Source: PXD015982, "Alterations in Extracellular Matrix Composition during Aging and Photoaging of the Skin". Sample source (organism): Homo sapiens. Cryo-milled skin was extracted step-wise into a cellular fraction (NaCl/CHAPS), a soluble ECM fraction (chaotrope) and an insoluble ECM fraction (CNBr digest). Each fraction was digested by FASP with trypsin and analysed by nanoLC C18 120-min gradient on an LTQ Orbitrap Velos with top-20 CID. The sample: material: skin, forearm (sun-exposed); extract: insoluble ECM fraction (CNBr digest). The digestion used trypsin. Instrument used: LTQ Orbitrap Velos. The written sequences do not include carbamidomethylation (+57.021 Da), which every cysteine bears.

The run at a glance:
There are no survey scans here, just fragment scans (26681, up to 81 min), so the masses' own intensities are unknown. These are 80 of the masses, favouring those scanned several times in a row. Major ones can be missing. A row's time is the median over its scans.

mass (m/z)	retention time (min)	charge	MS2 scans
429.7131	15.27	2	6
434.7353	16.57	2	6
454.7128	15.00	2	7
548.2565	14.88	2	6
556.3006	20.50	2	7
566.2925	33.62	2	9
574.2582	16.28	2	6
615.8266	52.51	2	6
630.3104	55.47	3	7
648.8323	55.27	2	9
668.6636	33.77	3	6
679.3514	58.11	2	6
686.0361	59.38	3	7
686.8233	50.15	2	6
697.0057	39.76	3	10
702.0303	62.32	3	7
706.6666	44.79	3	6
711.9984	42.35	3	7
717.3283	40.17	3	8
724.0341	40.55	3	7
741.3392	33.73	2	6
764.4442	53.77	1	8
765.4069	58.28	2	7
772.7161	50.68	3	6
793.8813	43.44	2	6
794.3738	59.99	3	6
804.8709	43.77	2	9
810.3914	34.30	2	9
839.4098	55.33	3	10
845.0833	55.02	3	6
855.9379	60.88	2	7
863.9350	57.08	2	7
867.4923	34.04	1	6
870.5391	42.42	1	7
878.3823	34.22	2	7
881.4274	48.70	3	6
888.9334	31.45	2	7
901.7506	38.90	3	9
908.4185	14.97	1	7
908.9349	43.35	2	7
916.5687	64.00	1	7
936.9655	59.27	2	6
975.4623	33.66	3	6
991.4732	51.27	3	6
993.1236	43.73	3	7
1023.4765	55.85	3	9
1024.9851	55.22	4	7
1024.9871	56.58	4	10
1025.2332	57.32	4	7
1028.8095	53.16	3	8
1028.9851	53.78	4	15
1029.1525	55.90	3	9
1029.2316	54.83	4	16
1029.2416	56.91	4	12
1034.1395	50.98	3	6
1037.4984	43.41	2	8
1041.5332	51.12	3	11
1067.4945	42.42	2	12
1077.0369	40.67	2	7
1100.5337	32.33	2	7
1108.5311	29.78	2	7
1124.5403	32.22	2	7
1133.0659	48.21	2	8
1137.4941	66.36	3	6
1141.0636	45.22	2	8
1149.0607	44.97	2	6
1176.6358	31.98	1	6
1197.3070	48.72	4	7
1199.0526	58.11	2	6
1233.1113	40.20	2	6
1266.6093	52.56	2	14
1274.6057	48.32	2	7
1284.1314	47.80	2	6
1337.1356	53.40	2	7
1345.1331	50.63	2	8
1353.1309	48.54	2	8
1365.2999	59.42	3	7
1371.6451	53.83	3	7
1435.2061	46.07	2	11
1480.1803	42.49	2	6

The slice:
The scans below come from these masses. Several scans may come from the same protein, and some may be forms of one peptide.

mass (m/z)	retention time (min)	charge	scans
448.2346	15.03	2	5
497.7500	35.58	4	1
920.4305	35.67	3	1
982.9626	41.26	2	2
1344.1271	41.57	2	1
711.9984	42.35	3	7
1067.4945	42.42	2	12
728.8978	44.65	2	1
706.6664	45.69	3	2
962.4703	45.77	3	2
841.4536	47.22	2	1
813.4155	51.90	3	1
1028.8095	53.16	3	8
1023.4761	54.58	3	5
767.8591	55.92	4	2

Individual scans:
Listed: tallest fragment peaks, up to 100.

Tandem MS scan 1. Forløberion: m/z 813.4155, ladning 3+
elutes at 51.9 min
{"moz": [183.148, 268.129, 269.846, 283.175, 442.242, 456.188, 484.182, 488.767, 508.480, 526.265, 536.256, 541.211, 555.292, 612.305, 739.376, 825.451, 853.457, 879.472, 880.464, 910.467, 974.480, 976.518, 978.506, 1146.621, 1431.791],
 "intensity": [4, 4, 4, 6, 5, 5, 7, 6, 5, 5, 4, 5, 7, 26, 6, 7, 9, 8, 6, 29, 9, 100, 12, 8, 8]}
Peak annotations: 442.242 (y4); 555.292 (y5); 612.305 (y6); 879.472 (y9); 976.518 (y10); 488.767 (y10(2+)); 1146.621 (y12); 978.506 (y21(2+)); 268.129 (b3); 283.175 (internal-PGK)
ID: GPP[Oxidation]GSAGAPGKDGLNGLPGPIGP[Oxidation]P[Oxidation]GPR [0.30]; else none of these [0.70]

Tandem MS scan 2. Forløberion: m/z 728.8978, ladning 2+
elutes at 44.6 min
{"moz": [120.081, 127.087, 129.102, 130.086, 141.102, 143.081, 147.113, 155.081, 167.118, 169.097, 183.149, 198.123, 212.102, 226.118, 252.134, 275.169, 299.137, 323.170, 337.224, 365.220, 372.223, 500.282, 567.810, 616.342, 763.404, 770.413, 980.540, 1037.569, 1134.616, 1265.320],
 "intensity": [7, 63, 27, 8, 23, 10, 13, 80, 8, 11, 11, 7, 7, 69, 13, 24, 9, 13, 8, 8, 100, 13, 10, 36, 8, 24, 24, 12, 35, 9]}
Peak annotations: 147.113 (y1); 275.169 (y3); 372.223 (y4); 500.282 (y6); 770.413 (y9); 980.540 (y11); 1037.569 (y12); 1134.616 (y13); 567.810 (y13(2+)); 616.342 (y14(2+)); 169.097 (b2); 226.118 (b3); 323.170 (b4); 129.102 (y1-H2O); 130.086 (y1-NH3); 141.102 (a2); 198.123 (a3); 127.087 (internal-GP-CO); 155.081 (internal-GP); 252.134 (internal-GPP)
ID: PAGPPGPIGNVGAPGAK [0.99]

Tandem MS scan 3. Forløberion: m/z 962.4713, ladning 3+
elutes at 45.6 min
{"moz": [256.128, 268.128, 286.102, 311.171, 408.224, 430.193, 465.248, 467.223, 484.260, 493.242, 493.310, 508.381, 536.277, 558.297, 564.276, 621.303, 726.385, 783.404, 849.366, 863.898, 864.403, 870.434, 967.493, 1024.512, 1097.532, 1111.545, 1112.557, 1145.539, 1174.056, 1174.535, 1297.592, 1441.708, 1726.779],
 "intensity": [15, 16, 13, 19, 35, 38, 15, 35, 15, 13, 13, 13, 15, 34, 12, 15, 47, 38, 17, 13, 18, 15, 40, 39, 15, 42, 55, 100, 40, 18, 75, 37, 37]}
Peak annotations: 558.297 (y6); 726.385 (y8); 783.404 (y9); 870.434 (y10); 967.493 (y11); 484.260 (y11(2+)); 1024.512 (y12); 1111.545 (y13); 1297.592 (y15); 1145.539 (y26(2+)); 1174.056 (y27(2+)); 311.171 (b4-H2O); 408.224 (b5-H2O); 256.128 (internal-TGP); 268.128 (internal-P[Oxidation]GP); 286.102 (internal-P[Oxidation]GD); 430.193 (internal-DKGE); 467.223 (internal-P[Oxidation]GPAGA); 1112.557 (y13 iso1)
ID: GLTGPIGP[Oxidation]P[Oxidation]GPAGAP[Oxidation]GDKGESGPSGPAGPTGAR [0.20]; else GLTGPIGPP[Oxidation]GP[Oxidation]AGAP[Oxidation]GDKGESGPSGPAGPTGAR [0.20]; else none of these [0.60]
These differ only in where the modification sits.

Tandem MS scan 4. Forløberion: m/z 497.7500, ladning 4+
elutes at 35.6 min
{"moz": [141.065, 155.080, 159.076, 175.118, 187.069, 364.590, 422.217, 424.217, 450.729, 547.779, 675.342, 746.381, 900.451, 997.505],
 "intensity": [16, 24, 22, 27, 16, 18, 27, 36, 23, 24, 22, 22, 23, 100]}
Peak annotations: 175.118 (y1); 675.342 (y6); 746.381 (y7); 422.217 (y8(2+)); 900.451 (y9); 450.729 (y9(2+)); 997.505 (y10); 547.779 (y11(2+)); 187.069 (b2); 159.076 (a2); 155.080 (internal-GP); 424.217 (internal-P[Oxidation]GPVG)
ID: GEP[Oxidation]GPVGVQGPPGPAGEEGKR [0.30]; else none of these [0.70]

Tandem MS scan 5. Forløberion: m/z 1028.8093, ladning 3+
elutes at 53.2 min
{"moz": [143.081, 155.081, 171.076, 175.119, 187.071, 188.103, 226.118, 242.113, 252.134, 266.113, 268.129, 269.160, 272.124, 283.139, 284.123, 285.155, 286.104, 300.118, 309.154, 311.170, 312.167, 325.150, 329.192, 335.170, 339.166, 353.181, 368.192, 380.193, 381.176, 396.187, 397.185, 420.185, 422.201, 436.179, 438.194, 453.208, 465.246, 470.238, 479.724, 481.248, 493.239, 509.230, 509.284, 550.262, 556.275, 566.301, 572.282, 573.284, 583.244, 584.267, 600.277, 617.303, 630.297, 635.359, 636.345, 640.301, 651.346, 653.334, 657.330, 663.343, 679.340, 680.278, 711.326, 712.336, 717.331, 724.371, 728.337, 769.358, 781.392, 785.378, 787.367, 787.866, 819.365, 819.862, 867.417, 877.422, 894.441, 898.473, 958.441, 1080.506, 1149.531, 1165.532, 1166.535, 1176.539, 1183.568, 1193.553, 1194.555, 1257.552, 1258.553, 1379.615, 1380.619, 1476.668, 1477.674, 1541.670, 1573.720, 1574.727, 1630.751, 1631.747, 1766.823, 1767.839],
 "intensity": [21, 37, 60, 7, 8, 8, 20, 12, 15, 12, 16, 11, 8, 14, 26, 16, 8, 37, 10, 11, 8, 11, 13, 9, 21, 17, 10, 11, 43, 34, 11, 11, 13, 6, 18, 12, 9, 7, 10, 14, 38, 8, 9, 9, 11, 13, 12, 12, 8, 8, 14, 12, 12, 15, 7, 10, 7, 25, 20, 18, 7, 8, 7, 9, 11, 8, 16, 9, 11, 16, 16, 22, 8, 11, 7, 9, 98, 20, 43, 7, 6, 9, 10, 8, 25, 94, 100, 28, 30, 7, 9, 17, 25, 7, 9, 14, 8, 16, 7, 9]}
Peak annotations: 175.119 (y1); 329.192 (y3); 573.284 (y5); 630.297 (y6); 717.331 (y7); 958.441 (y10); 479.724 (y10(2+)); 1257.552 (y13); 819.365 (y17(2+)); 1380.619 (y29(2+)); 663.343 (b8); 312.167 (y3-NH3); 509.284 (y5-CH4SO); 566.301 (y6-CH4SO); 653.334 (y7-CH4SO); 724.371 (y8-CH4SO); 781.392 (y9-CH4SO); 894.441 (y10-CH4SO); 1080.506 (y12-CH4SO); 1193.553 (y13-CH4SO); 1379.615 (y15-CH4SO); 1476.668 (y16-CH4SO); 1573.720 (y17-CH4SO); 787.367 (y17-CH4SO(2+)); 1630.751 (y18-CH4SO); 787.866 (y17-CH4SO(2+) iso1); 819.862 (y17(2+) iso1); 1194.555 (y13-CH4SO iso1); 1258.553 (y13 iso1); 1477.674 (y16-CH4SO iso1); 1574.727 (y17-CH4SO iso1); 1631.747 (y18-CH4SO iso1)
ID: GLPGPP[Oxidation]GAP[Oxidation]GPQGFQGPPGEP[Oxidation]GEP[Oxidation]GASGPM[Oxidation]GPR [0.25]; else GLP[Oxidation]GPPGAP[Oxidation]GPQGFQGPPGEP[Oxidation]GEP[Oxidation]GASGPM[Oxidation]GPR [0.10]; else none of these [0.65]
These differ only in where the modification sits.

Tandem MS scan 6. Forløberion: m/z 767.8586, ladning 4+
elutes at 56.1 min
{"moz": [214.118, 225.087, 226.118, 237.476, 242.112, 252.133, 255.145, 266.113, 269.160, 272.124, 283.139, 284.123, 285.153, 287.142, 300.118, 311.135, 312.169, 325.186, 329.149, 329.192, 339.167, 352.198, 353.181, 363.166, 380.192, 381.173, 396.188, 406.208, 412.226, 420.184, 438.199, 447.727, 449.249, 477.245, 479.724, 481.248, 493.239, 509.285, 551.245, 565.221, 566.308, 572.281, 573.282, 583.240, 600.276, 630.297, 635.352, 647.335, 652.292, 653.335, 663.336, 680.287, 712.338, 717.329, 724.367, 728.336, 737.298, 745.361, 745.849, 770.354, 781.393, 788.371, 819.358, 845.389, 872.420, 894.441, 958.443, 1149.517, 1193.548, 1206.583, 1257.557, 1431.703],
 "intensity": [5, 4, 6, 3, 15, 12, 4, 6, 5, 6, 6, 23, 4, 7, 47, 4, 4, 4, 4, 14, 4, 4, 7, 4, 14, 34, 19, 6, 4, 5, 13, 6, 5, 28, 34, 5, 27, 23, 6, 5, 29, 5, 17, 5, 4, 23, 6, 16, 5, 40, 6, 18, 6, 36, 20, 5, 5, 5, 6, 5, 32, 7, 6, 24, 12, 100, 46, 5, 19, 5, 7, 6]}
Peak annotations: 329.192 (y3); 573.282 (y5); 287.142 (y5(2+)); 630.297 (y6); 717.329 (y7); 788.371 (y8); 845.389 (y9); 958.443 (y10); 479.724 (y10(2+)); 1257.557 (y13); 819.358 (y17(2+)); 325.186 (b4); 663.336 (b8); 1431.703 (b16); 255.145 (y2-NH3); 312.169 (y3-NH3); 770.354 (y8-H2O); 635.352 (a8); 226.118 (internal-GAP); 242.112 (internal-P[Oxidation]GA); 252.133 (internal-PGP); 266.113 (internal-PGE-H2O); 283.139 (internal-GPQ); 284.123 (internal-PGE); 300.118 (internal-GEP[Oxidation]); 339.167 (internal-PP[Oxidation]GA); 380.192 (internal-PGPQ); 381.173 (internal-PPGE); 396.188 (internal-P[Oxidation]GAPG); 493.239 (internal-PGPP[Oxidation]GA); 551.245 (internal-PPGEP[Oxidation]G)
ID: GLPGPP[Oxidation]GAPGPQGFQGPPGEP[Oxidation]GEP[Oxidation]GASGP[Oxidation]MGPR [0.20]; else GLP[Oxidation]GPPGAPGPQGFQGPPGEP[Oxidation]GEP[Oxidation]GASGP[Oxidation]MGPR [0.10]; else none of these [0.70]
These differ only in where the modification sits.

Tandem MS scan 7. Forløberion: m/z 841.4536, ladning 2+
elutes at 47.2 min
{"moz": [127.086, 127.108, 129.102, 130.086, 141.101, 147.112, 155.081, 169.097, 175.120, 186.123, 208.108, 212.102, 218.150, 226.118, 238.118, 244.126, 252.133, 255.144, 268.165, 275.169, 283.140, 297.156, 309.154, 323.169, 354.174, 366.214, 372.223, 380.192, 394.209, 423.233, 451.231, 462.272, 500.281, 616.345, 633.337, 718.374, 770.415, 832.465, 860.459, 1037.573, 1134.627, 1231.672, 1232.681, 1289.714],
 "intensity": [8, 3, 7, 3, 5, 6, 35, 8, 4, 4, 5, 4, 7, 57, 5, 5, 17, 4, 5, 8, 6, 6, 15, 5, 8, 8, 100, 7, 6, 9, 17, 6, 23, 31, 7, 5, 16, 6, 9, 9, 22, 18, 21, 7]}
Against scan 2, the neutral mass is about 225.11 Da heavier. The peaks in common include that scan's y1, y3, y4, y6, y9, y12, y13 and y14(2+).
Peak annotations: 147.112 (y1); 218.150 (y2); 275.169 (y3); 372.223 (y4); 500.281 (y6); 770.415 (y9); 1037.573 (y12); 1134.627 (y13); 1231.672 (y14); 616.345 (y14(2+)); 169.097 (b2); 226.118 (b3); 323.169 (b4); 394.209 (b5); 451.231 (b6); 129.102 (y1-H2O); 130.086 (y1-NH3); 208.108 (b3-H2O); 141.101 (a2); 366.214 (a5); 423.233 (a6); 127.086 (internal-GP-CO); 155.081 (internal-GP); 252.133 (internal-GPP); 268.165 (internal-GPI); 283.140 (internal-GPAG); 297.156 (internal-AGPA); 309.154 (internal-GPPG); 462.272 (internal-PPGPI); 1232.681 (y14 iso1)
ID: PAGPAGPPGPIGNVGAPGAK [0.99]

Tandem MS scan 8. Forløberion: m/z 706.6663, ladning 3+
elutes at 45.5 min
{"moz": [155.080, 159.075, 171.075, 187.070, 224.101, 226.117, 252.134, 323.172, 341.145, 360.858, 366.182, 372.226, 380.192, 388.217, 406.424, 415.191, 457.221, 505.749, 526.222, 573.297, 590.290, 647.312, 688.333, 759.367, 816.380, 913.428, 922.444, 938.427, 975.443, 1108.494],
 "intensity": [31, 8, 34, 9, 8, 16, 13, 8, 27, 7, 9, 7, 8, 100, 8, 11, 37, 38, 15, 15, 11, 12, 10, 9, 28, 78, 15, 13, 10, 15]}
Peak annotations: 388.217 (y4); 573.297 (y6); 688.333 (y7); 759.367 (y8); 380.192 (y8(2+)); 816.380 (y9); 913.428 (y10); 457.221 (y10(2+)); 505.749 (y11(2+)); 187.070 (b2); 341.145 (b4); 1108.494 (b13); 159.075 (a2); 155.080 (internal-PG); 171.075 (internal-P[Oxidation]G); 226.117 (internal-GPA); 252.134 (internal-PGP); 323.172 (internal-AGPP); 526.222 (internal-PGADGQ)
ID: GEPGPP[Oxidation]GPAGFAGPPGADGQP[Oxidation]GAK [0.30]; else none of these [0.70]

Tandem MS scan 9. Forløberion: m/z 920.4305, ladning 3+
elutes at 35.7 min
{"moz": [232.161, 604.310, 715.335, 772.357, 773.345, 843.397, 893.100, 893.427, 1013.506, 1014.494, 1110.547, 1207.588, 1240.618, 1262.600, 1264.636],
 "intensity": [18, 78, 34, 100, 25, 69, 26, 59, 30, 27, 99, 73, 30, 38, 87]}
Peak annotations: 715.335 (y7); 772.357 (y8); 843.397 (y9); 1013.506 (y11); 1110.547 (y12); 1207.588 (y13); 604.310 (y13(2+)); 1264.636 (y14)
ID: QGP[Oxidation]SGASGERGPP[Oxidation]GPMGPPGLAGPP[Oxidation]GESGR [0.10]; else QGPSGASGERGPP[Oxidation]GP[Oxidation]MGPPGLAGPP[Oxidation]GESGR [0.10]; else QGPSGASGERGP[Oxidation]P[Oxidation]GPMGPPGLAGPP[Oxidation]GESGR [0.10]; else QGPSGASGERGPP[Oxidation]GPM[Oxidation]GPPGLAGPP[Oxidation]GESGR [0.05]; else none of these [0.65]
These differ only in where the modification sits.

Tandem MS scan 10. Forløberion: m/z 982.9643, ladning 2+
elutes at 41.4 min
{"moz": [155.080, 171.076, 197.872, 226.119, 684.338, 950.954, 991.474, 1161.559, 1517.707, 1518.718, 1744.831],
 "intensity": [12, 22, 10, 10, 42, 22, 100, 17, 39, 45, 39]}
Peak annotations: 684.338 (y7); 991.474 (y10); 1161.559 (y12); 1517.707 (y16); 226.119 (b3-H2O); 155.080 (internal-GP); 171.076 (internal-P[Oxidation]G); 1518.718 (y16 iso1)
ID: GVSGFP[Oxidation]GADGIP[Oxidation]GHP[Oxidation]GQGGPR [0.35]; else none of these [0.65]

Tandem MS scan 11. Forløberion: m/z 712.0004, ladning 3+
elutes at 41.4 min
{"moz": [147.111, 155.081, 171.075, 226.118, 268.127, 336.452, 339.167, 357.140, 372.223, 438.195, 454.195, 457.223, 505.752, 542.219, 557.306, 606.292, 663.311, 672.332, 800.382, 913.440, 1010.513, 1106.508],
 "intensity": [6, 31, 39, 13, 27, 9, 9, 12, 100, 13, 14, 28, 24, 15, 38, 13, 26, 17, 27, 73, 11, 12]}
Peak annotations: 147.111 (y1); 372.223 (y4); 557.306 (y6); 672.332 (y7); 800.382 (y9); 913.440 (y10); 457.223 (y10(2+)); 505.752 (y11(2+)); 357.140 (b4); 454.195 (b5); 663.311 (y15-NH3(2+)); 1106.508 (b13-H2O); 155.081 (internal-GP); 171.075 (internal-P[Oxidation]G); 226.118 (internal-QP); 268.127 (internal-P[Oxidation]GP); 339.167 (internal-P[Oxidation]GPA); 542.219 (internal-P[Oxidation]GADGQ)
ID: GEP[Oxidation]GPP[Oxidation]GPAGFAGPP[Oxidation]GADGQPGAK [0.35]; else none of these [0.65]

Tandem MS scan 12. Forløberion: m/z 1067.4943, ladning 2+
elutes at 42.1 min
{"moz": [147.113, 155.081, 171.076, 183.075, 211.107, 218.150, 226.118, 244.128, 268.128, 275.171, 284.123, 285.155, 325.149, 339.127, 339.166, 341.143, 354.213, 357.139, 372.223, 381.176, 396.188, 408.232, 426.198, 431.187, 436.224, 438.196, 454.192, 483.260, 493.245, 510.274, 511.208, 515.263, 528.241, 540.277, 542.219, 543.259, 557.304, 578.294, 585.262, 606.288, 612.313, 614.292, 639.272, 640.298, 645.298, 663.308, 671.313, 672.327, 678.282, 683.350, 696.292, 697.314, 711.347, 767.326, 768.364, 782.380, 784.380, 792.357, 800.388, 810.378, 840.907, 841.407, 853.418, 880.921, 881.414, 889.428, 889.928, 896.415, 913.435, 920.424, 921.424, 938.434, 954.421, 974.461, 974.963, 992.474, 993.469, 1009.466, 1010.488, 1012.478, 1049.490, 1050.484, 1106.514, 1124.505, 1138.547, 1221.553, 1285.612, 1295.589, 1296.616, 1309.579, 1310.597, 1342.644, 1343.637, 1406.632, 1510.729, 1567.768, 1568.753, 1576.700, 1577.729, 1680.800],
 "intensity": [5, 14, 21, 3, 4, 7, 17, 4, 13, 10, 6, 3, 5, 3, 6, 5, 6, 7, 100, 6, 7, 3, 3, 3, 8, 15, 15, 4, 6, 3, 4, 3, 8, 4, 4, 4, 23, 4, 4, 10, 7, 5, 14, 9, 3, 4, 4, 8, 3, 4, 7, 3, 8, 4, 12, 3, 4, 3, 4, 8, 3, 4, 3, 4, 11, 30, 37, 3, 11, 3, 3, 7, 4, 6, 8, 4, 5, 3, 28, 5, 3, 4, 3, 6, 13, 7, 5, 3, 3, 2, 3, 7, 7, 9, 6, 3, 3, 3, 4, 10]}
Peak annotations: 147.113 (y1); 218.150 (y2); 275.171 (y3); 372.223 (y4); 557.304 (y6); 672.327 (y7); 800.388 (y9); 913.435 (y10); 1010.488 (y11); 1138.547 (y13); 1285.612 (y14); 1342.644 (y15); 1510.729 (y17); 784.380 (y18(2+)); 1680.800 (y19); 840.907 (y19(2+)); 889.428 (y20(2+)); 974.461 (y22(2+)); 357.139 (b4); 454.192 (b5); 792.357 (b9); 1124.505 (b13); 1221.553 (b14); 354.213 (y4-H2O); 483.260 (y5-NH3); 540.277 (y6-NH3); 782.380 (y9-H2O); 896.415 (y10-NH3); 992.474 (y11-H2O); 993.469 (y11-NH3); 1050.484 (y12-NH3); 663.308 (y15-NH3(2+)); 880.921 (y20-NH3(2+)); 339.127 (b4-H2O); 426.198 (a5); 155.081 (internal-GP); 171.076 (internal-P[Oxidation]G); 211.107 (internal-PP[Oxidation]); 226.118 (internal-QP); 268.128 (internal-P[Oxidation]GP); 325.149 (internal-GPP[Oxidation]G); 339.166 (internal-P[Oxidation]GPA); 381.176 (internal-P[Oxidation]GPP[Oxidation]); 396.188 (internal-P[Oxidation]GPAG); 438.196 (internal-P[Oxidation]GPP[Oxidation]G); 542.219 (internal-P[Oxidation]GADGQ); 543.259 (internal-P[Oxidation]GPAGF); 841.407 (y19(2+) iso1); 889.928 (y20(2+) iso1); 974.963 (y22(2+) iso1); 1343.637 (y15 iso1)
ID: GEP[Oxidation]GPP[Oxidation]GPAGFAGPP[Oxidation]GADGQPGAK [0.75]; else none of these [0.25]

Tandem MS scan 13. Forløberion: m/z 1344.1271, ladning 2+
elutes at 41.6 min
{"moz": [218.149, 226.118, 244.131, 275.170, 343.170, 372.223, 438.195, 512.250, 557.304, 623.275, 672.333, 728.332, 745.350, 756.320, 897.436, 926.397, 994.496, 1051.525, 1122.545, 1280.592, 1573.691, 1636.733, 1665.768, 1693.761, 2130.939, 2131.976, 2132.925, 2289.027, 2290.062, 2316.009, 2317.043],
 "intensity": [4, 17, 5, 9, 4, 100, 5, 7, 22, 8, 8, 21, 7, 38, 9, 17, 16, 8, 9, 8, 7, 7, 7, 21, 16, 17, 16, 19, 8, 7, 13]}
Peak annotations: nothing assigned
ID: no confident match

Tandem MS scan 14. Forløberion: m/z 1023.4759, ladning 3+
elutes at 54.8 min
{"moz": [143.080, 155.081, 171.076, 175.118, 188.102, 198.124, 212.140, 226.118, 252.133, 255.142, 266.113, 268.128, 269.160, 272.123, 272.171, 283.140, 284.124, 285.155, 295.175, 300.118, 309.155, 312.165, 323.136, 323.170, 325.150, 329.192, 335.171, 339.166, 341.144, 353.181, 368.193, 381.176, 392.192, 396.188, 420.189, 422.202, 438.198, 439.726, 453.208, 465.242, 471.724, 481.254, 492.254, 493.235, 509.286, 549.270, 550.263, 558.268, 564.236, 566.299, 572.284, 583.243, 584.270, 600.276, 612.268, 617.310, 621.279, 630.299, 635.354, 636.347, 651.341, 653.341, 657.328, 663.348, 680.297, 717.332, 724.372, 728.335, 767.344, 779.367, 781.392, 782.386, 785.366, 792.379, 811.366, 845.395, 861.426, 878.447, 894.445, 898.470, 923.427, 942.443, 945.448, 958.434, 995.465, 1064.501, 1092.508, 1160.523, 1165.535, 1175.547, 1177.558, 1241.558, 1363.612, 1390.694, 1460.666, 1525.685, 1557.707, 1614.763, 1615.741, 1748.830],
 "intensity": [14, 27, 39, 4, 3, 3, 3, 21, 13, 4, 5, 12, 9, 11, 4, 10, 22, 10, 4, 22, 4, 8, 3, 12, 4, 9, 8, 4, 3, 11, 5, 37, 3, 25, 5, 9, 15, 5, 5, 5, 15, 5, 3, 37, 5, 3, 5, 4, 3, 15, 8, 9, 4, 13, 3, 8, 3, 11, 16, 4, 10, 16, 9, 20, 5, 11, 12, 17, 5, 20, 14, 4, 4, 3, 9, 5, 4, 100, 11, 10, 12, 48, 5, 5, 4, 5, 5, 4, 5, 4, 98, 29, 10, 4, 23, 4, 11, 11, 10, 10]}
Peak annotations: 175.118 (y1); 272.171 (y2); 329.192 (y3); 630.299 (y6); 717.332 (y7); 845.395 (y9); 942.443 (y10); 471.724 (y10(2+)); 1241.558 (y13); 621.279 (y13(2+)); 811.366 (y17(2+)); 663.348 (b8); 255.142 (y2-NH3); 312.165 (y3-NH3); 566.299 (y6-CH4SO); 724.372 (y8-CH4SO); 781.392 (y9-CH4SO); 878.447 (y10-CH4SO); 439.726 (y10-CH4SO(2+)); 1064.501 (y12-CH4SO); 1177.558 (y13-CH4SO); 612.268 (y13-H2O(2+)); 1363.612 (y15-CH4SO); 1460.666 (y16-CH4SO); 779.367 (y17-CH4SO(2+)); 323.170 (b4-H2O); 635.354 (a8)
ID: GLP[Oxidation]GPPGAP[Oxidation]GPQGFQGPPGEP[Oxidation]GEPGASGPM[Oxidation]GPR [0.20]; else GLP[Oxidation]GPPGAP[Oxidation]GPQGFQGPPGEP[Oxidation]GEPGASGP[Oxidation]MGPR [0.15]; else none of these [0.65]
These differ only in where the modification sits.

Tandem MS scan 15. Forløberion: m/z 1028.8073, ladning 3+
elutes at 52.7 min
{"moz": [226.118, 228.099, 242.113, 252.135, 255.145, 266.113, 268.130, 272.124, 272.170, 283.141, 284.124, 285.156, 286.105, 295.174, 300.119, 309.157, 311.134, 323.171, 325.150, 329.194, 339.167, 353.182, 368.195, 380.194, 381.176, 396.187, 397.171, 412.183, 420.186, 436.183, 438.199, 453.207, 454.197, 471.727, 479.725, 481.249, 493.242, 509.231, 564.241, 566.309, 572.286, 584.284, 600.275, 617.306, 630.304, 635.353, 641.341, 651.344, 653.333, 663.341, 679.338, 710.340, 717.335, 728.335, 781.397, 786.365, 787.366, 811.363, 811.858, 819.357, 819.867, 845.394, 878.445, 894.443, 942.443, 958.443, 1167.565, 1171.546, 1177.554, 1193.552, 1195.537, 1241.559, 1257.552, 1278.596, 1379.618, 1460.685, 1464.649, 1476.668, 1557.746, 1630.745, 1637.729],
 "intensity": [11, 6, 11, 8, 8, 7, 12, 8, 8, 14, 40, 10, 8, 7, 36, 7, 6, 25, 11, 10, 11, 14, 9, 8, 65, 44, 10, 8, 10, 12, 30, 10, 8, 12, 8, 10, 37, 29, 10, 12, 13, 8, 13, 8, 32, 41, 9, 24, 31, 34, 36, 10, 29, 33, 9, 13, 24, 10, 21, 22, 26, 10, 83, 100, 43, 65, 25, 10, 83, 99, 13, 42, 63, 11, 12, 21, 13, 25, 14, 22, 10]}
Peak annotations: 272.170 (y2); 329.194 (y3); 630.304 (y6); 717.335 (y7); 845.394 (y9); 958.443 (y10); 479.725 (y10(2+)); 1257.552 (y13); 1637.729 (y17); 679.338 (b8); 255.145 (y2-NH3); 566.309 (y6-CH4SO); 653.333 (y7-CH4SO); 781.397 (y9-CH4SO); 894.443 (y10-CH4SO); 564.241 (y12-NH3(2+)); 1193.552 (y13-CH4SO); 1379.618 (y15-CH4SO); 1476.668 (y16-CH4SO); 1630.745 (y18-CH4SO); 323.171 (b4-H2O); 651.344 (a8)
ID: GLP[Oxidation]GPP[Oxidation]GAPGPQGFQGPPGEP[Oxidation]GEP[Oxidation]GASGPM[Oxidation]GPR [0.20]; else GLP[Oxidation]GPPGAP[Oxidation]GPQGFQGPPGEP[Oxidation]GEP[Oxidation]GASGPM[Oxidation]GPR [0.10]; else none of these [0.70]
These differ only in where the modification sits.

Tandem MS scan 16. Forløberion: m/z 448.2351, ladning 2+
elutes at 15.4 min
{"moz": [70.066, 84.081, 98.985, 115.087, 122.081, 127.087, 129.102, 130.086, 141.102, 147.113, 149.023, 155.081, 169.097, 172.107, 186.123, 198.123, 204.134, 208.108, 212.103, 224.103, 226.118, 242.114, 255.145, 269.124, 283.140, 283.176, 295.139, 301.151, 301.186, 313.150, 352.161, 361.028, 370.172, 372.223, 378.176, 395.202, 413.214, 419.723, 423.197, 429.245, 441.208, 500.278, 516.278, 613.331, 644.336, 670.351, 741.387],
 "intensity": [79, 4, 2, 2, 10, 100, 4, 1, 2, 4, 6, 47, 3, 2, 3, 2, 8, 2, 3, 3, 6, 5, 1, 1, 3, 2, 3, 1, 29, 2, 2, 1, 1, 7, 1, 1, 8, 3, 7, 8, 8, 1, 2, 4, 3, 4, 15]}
Peak annotations: 147.113 (y1); 204.134 (y2); 372.223 (y4); 429.245 (y5); 516.278 (y6); 613.331 (y7); 670.351 (y8); 741.387 (y9); 419.723 (y10(2+)); 155.081 (b2); 226.118 (b3); 283.140 (b4); 129.102 (y1-H2O); 130.086 (y1-NH3); 186.123 (y2-H2O); 208.108 (b3-H2O); 127.087 (a2); 198.123 (a3); 255.145 (a4); 141.102 (internal-PA-CO); 169.097 (internal-PA); 224.103 (internal-GPS-H2O); 242.114 (internal-GPS); 313.150 (internal-AGPS); 70.066 (imm. P); 84.081 (imm. K-NH3)
ID: GPAGPSGPAGK [0.80]; else GPPGSAGAPGK [0.05]
The evidence is split between these peptides.

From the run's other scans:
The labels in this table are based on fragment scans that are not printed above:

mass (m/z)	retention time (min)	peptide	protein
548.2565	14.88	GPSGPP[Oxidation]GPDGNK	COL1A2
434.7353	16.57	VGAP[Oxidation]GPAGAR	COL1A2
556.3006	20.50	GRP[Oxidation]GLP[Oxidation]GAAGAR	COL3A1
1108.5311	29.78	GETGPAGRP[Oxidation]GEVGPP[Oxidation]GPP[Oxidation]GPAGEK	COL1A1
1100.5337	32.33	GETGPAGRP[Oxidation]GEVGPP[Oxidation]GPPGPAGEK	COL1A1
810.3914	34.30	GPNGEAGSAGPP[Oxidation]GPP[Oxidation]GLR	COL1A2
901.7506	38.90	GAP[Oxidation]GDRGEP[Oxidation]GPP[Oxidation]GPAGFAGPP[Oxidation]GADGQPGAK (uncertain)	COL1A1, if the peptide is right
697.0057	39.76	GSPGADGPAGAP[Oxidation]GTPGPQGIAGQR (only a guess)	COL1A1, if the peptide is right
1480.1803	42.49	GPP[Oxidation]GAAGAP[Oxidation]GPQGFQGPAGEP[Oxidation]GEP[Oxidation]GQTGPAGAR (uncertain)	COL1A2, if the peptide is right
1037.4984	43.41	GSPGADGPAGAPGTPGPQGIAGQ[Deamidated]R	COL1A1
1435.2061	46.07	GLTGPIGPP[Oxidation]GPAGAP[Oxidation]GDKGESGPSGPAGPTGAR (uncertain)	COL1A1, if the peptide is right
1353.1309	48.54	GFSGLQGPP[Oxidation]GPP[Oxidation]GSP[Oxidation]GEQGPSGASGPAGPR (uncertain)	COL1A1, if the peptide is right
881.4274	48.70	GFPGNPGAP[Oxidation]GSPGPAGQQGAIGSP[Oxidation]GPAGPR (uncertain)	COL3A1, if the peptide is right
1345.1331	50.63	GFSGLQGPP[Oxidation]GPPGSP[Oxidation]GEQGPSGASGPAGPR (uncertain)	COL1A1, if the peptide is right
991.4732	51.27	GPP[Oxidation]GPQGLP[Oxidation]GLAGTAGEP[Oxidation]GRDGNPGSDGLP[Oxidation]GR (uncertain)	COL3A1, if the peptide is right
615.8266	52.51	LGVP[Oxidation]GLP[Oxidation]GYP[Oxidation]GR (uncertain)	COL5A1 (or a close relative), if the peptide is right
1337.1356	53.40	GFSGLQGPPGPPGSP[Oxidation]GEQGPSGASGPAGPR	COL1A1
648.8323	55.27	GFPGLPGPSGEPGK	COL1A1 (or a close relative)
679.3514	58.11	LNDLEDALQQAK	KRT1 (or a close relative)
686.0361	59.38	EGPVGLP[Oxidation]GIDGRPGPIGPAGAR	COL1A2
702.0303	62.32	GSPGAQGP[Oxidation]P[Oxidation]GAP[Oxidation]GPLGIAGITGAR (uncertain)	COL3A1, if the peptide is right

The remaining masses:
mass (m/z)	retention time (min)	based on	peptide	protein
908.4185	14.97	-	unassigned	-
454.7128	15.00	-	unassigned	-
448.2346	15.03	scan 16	GPAGPSGPAGK (uncertain)	COL1A2, if the peptide is right
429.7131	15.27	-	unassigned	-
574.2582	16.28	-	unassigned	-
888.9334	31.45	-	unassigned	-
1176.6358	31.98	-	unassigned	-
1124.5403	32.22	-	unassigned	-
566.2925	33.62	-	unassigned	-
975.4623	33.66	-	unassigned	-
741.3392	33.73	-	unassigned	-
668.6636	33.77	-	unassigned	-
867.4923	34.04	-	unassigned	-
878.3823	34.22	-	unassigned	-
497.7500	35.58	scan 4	GEP[Oxidation]GPVGVQGPPGPAGEEGKR (only a guess)	COL1A1, if the peptide is right
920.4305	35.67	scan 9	QGP[Oxidation]SGASGERGPP[Oxidation]GPMGPPGLAGPP[Oxidation]GESGR (only a guess)	COL1A1, if the peptide is right
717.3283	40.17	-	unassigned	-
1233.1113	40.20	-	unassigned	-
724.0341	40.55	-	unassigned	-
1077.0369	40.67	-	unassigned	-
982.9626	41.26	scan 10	GVSGFP[Oxidation]GADGIP[Oxidation]GHP[Oxidation]GQGGPR (only a guess)	COL4A2, if the peptide is right
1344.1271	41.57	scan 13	unassigned	-
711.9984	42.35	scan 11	GEP[Oxidation]GPP[Oxidation]GPAGFAGPP[Oxidation]GADGQPGAK (only a guess)	COL1A1, if the peptide is right
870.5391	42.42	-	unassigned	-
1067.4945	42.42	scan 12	GEP[Oxidation]GPP[Oxidation]GPAGFAGPP[Oxidation]GADGQPGAK (uncertain)	COL1A1, if the peptide is right
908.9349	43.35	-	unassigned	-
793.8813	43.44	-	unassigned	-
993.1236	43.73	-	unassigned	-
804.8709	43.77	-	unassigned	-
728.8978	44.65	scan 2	PAGPPGPIGNVGAPGAK	COL1A1
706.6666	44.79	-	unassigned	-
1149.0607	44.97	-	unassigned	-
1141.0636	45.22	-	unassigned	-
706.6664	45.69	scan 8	GEPGPP[Oxidation]GPAGFAGPPGADGQP[Oxidation]GAK (only a guess)	COL1A1, if the peptide is right
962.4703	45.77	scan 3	GLTGPIGP[Oxidation]P[Oxidation]GPAGAP[Oxidation]GDKGESGPSGPAGPTGAR (only a guess)	COL1A1, if the peptide is right
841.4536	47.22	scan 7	PAGPAGPPGPIGNVGAPGAK	COL1A1
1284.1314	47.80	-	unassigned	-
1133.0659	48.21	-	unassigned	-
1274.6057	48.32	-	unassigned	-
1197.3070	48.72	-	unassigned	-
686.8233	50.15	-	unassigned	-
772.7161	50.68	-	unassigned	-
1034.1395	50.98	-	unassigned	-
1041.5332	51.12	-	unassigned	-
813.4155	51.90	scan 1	GPP[Oxidation]GSAGAPGKDGLNGLPGPIGP[Oxidation]P[Oxidation]GPR (only a guess)	COL1A1, if the peptide is right
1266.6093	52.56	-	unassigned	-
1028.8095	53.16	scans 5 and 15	GLPGPP[Oxidation]GAP[Oxidation]GPQGFQGPPGEP[Oxidation]GEP[Oxidation]GASGPM[Oxidation]GPR (only a guess)	COL1A1, if the peptide is right
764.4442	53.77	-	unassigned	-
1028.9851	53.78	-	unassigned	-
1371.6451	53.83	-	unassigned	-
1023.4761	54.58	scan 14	GLP[Oxidation]GPPGAP[Oxidation]GPQGFQGPPGEP[Oxidation]GEPGASGPM[Oxidation]GPR (only a guess)	COL1A1, if the peptide is right
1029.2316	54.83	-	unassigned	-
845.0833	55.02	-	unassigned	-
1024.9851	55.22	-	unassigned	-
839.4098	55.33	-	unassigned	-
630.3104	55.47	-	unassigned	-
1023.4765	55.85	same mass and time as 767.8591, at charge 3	GLPGPP[Oxidation]GAPGPQGFQGPPGEP[Oxidation]GEP[Oxidation]GASGP[Oxidation]MGPR (only a guess)	COL1A1, if the peptide is right
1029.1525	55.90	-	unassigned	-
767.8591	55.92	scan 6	GLPGPP[Oxidation]GAPGPQGFQGPPGEP[Oxidation]GEP[Oxidation]GASGP[Oxidation]MGPR (only a guess)	COL1A1, if the peptide is right
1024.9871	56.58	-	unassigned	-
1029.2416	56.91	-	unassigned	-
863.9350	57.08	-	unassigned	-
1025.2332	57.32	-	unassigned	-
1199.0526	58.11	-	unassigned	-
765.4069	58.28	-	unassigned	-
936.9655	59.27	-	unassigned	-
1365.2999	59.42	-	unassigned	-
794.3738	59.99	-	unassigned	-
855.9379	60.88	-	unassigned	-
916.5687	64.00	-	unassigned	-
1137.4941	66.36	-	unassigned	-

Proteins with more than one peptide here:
- Scans 2 and 7: 2 peptides of Collagen alpha-1(I) chain (COL1A1, P02452). These scans cover residues 843-862 of its 1464 residues. Scans 1, 3, 4, 5, 6, 8, 9, 11, 12, 14 and 15 may belong here too.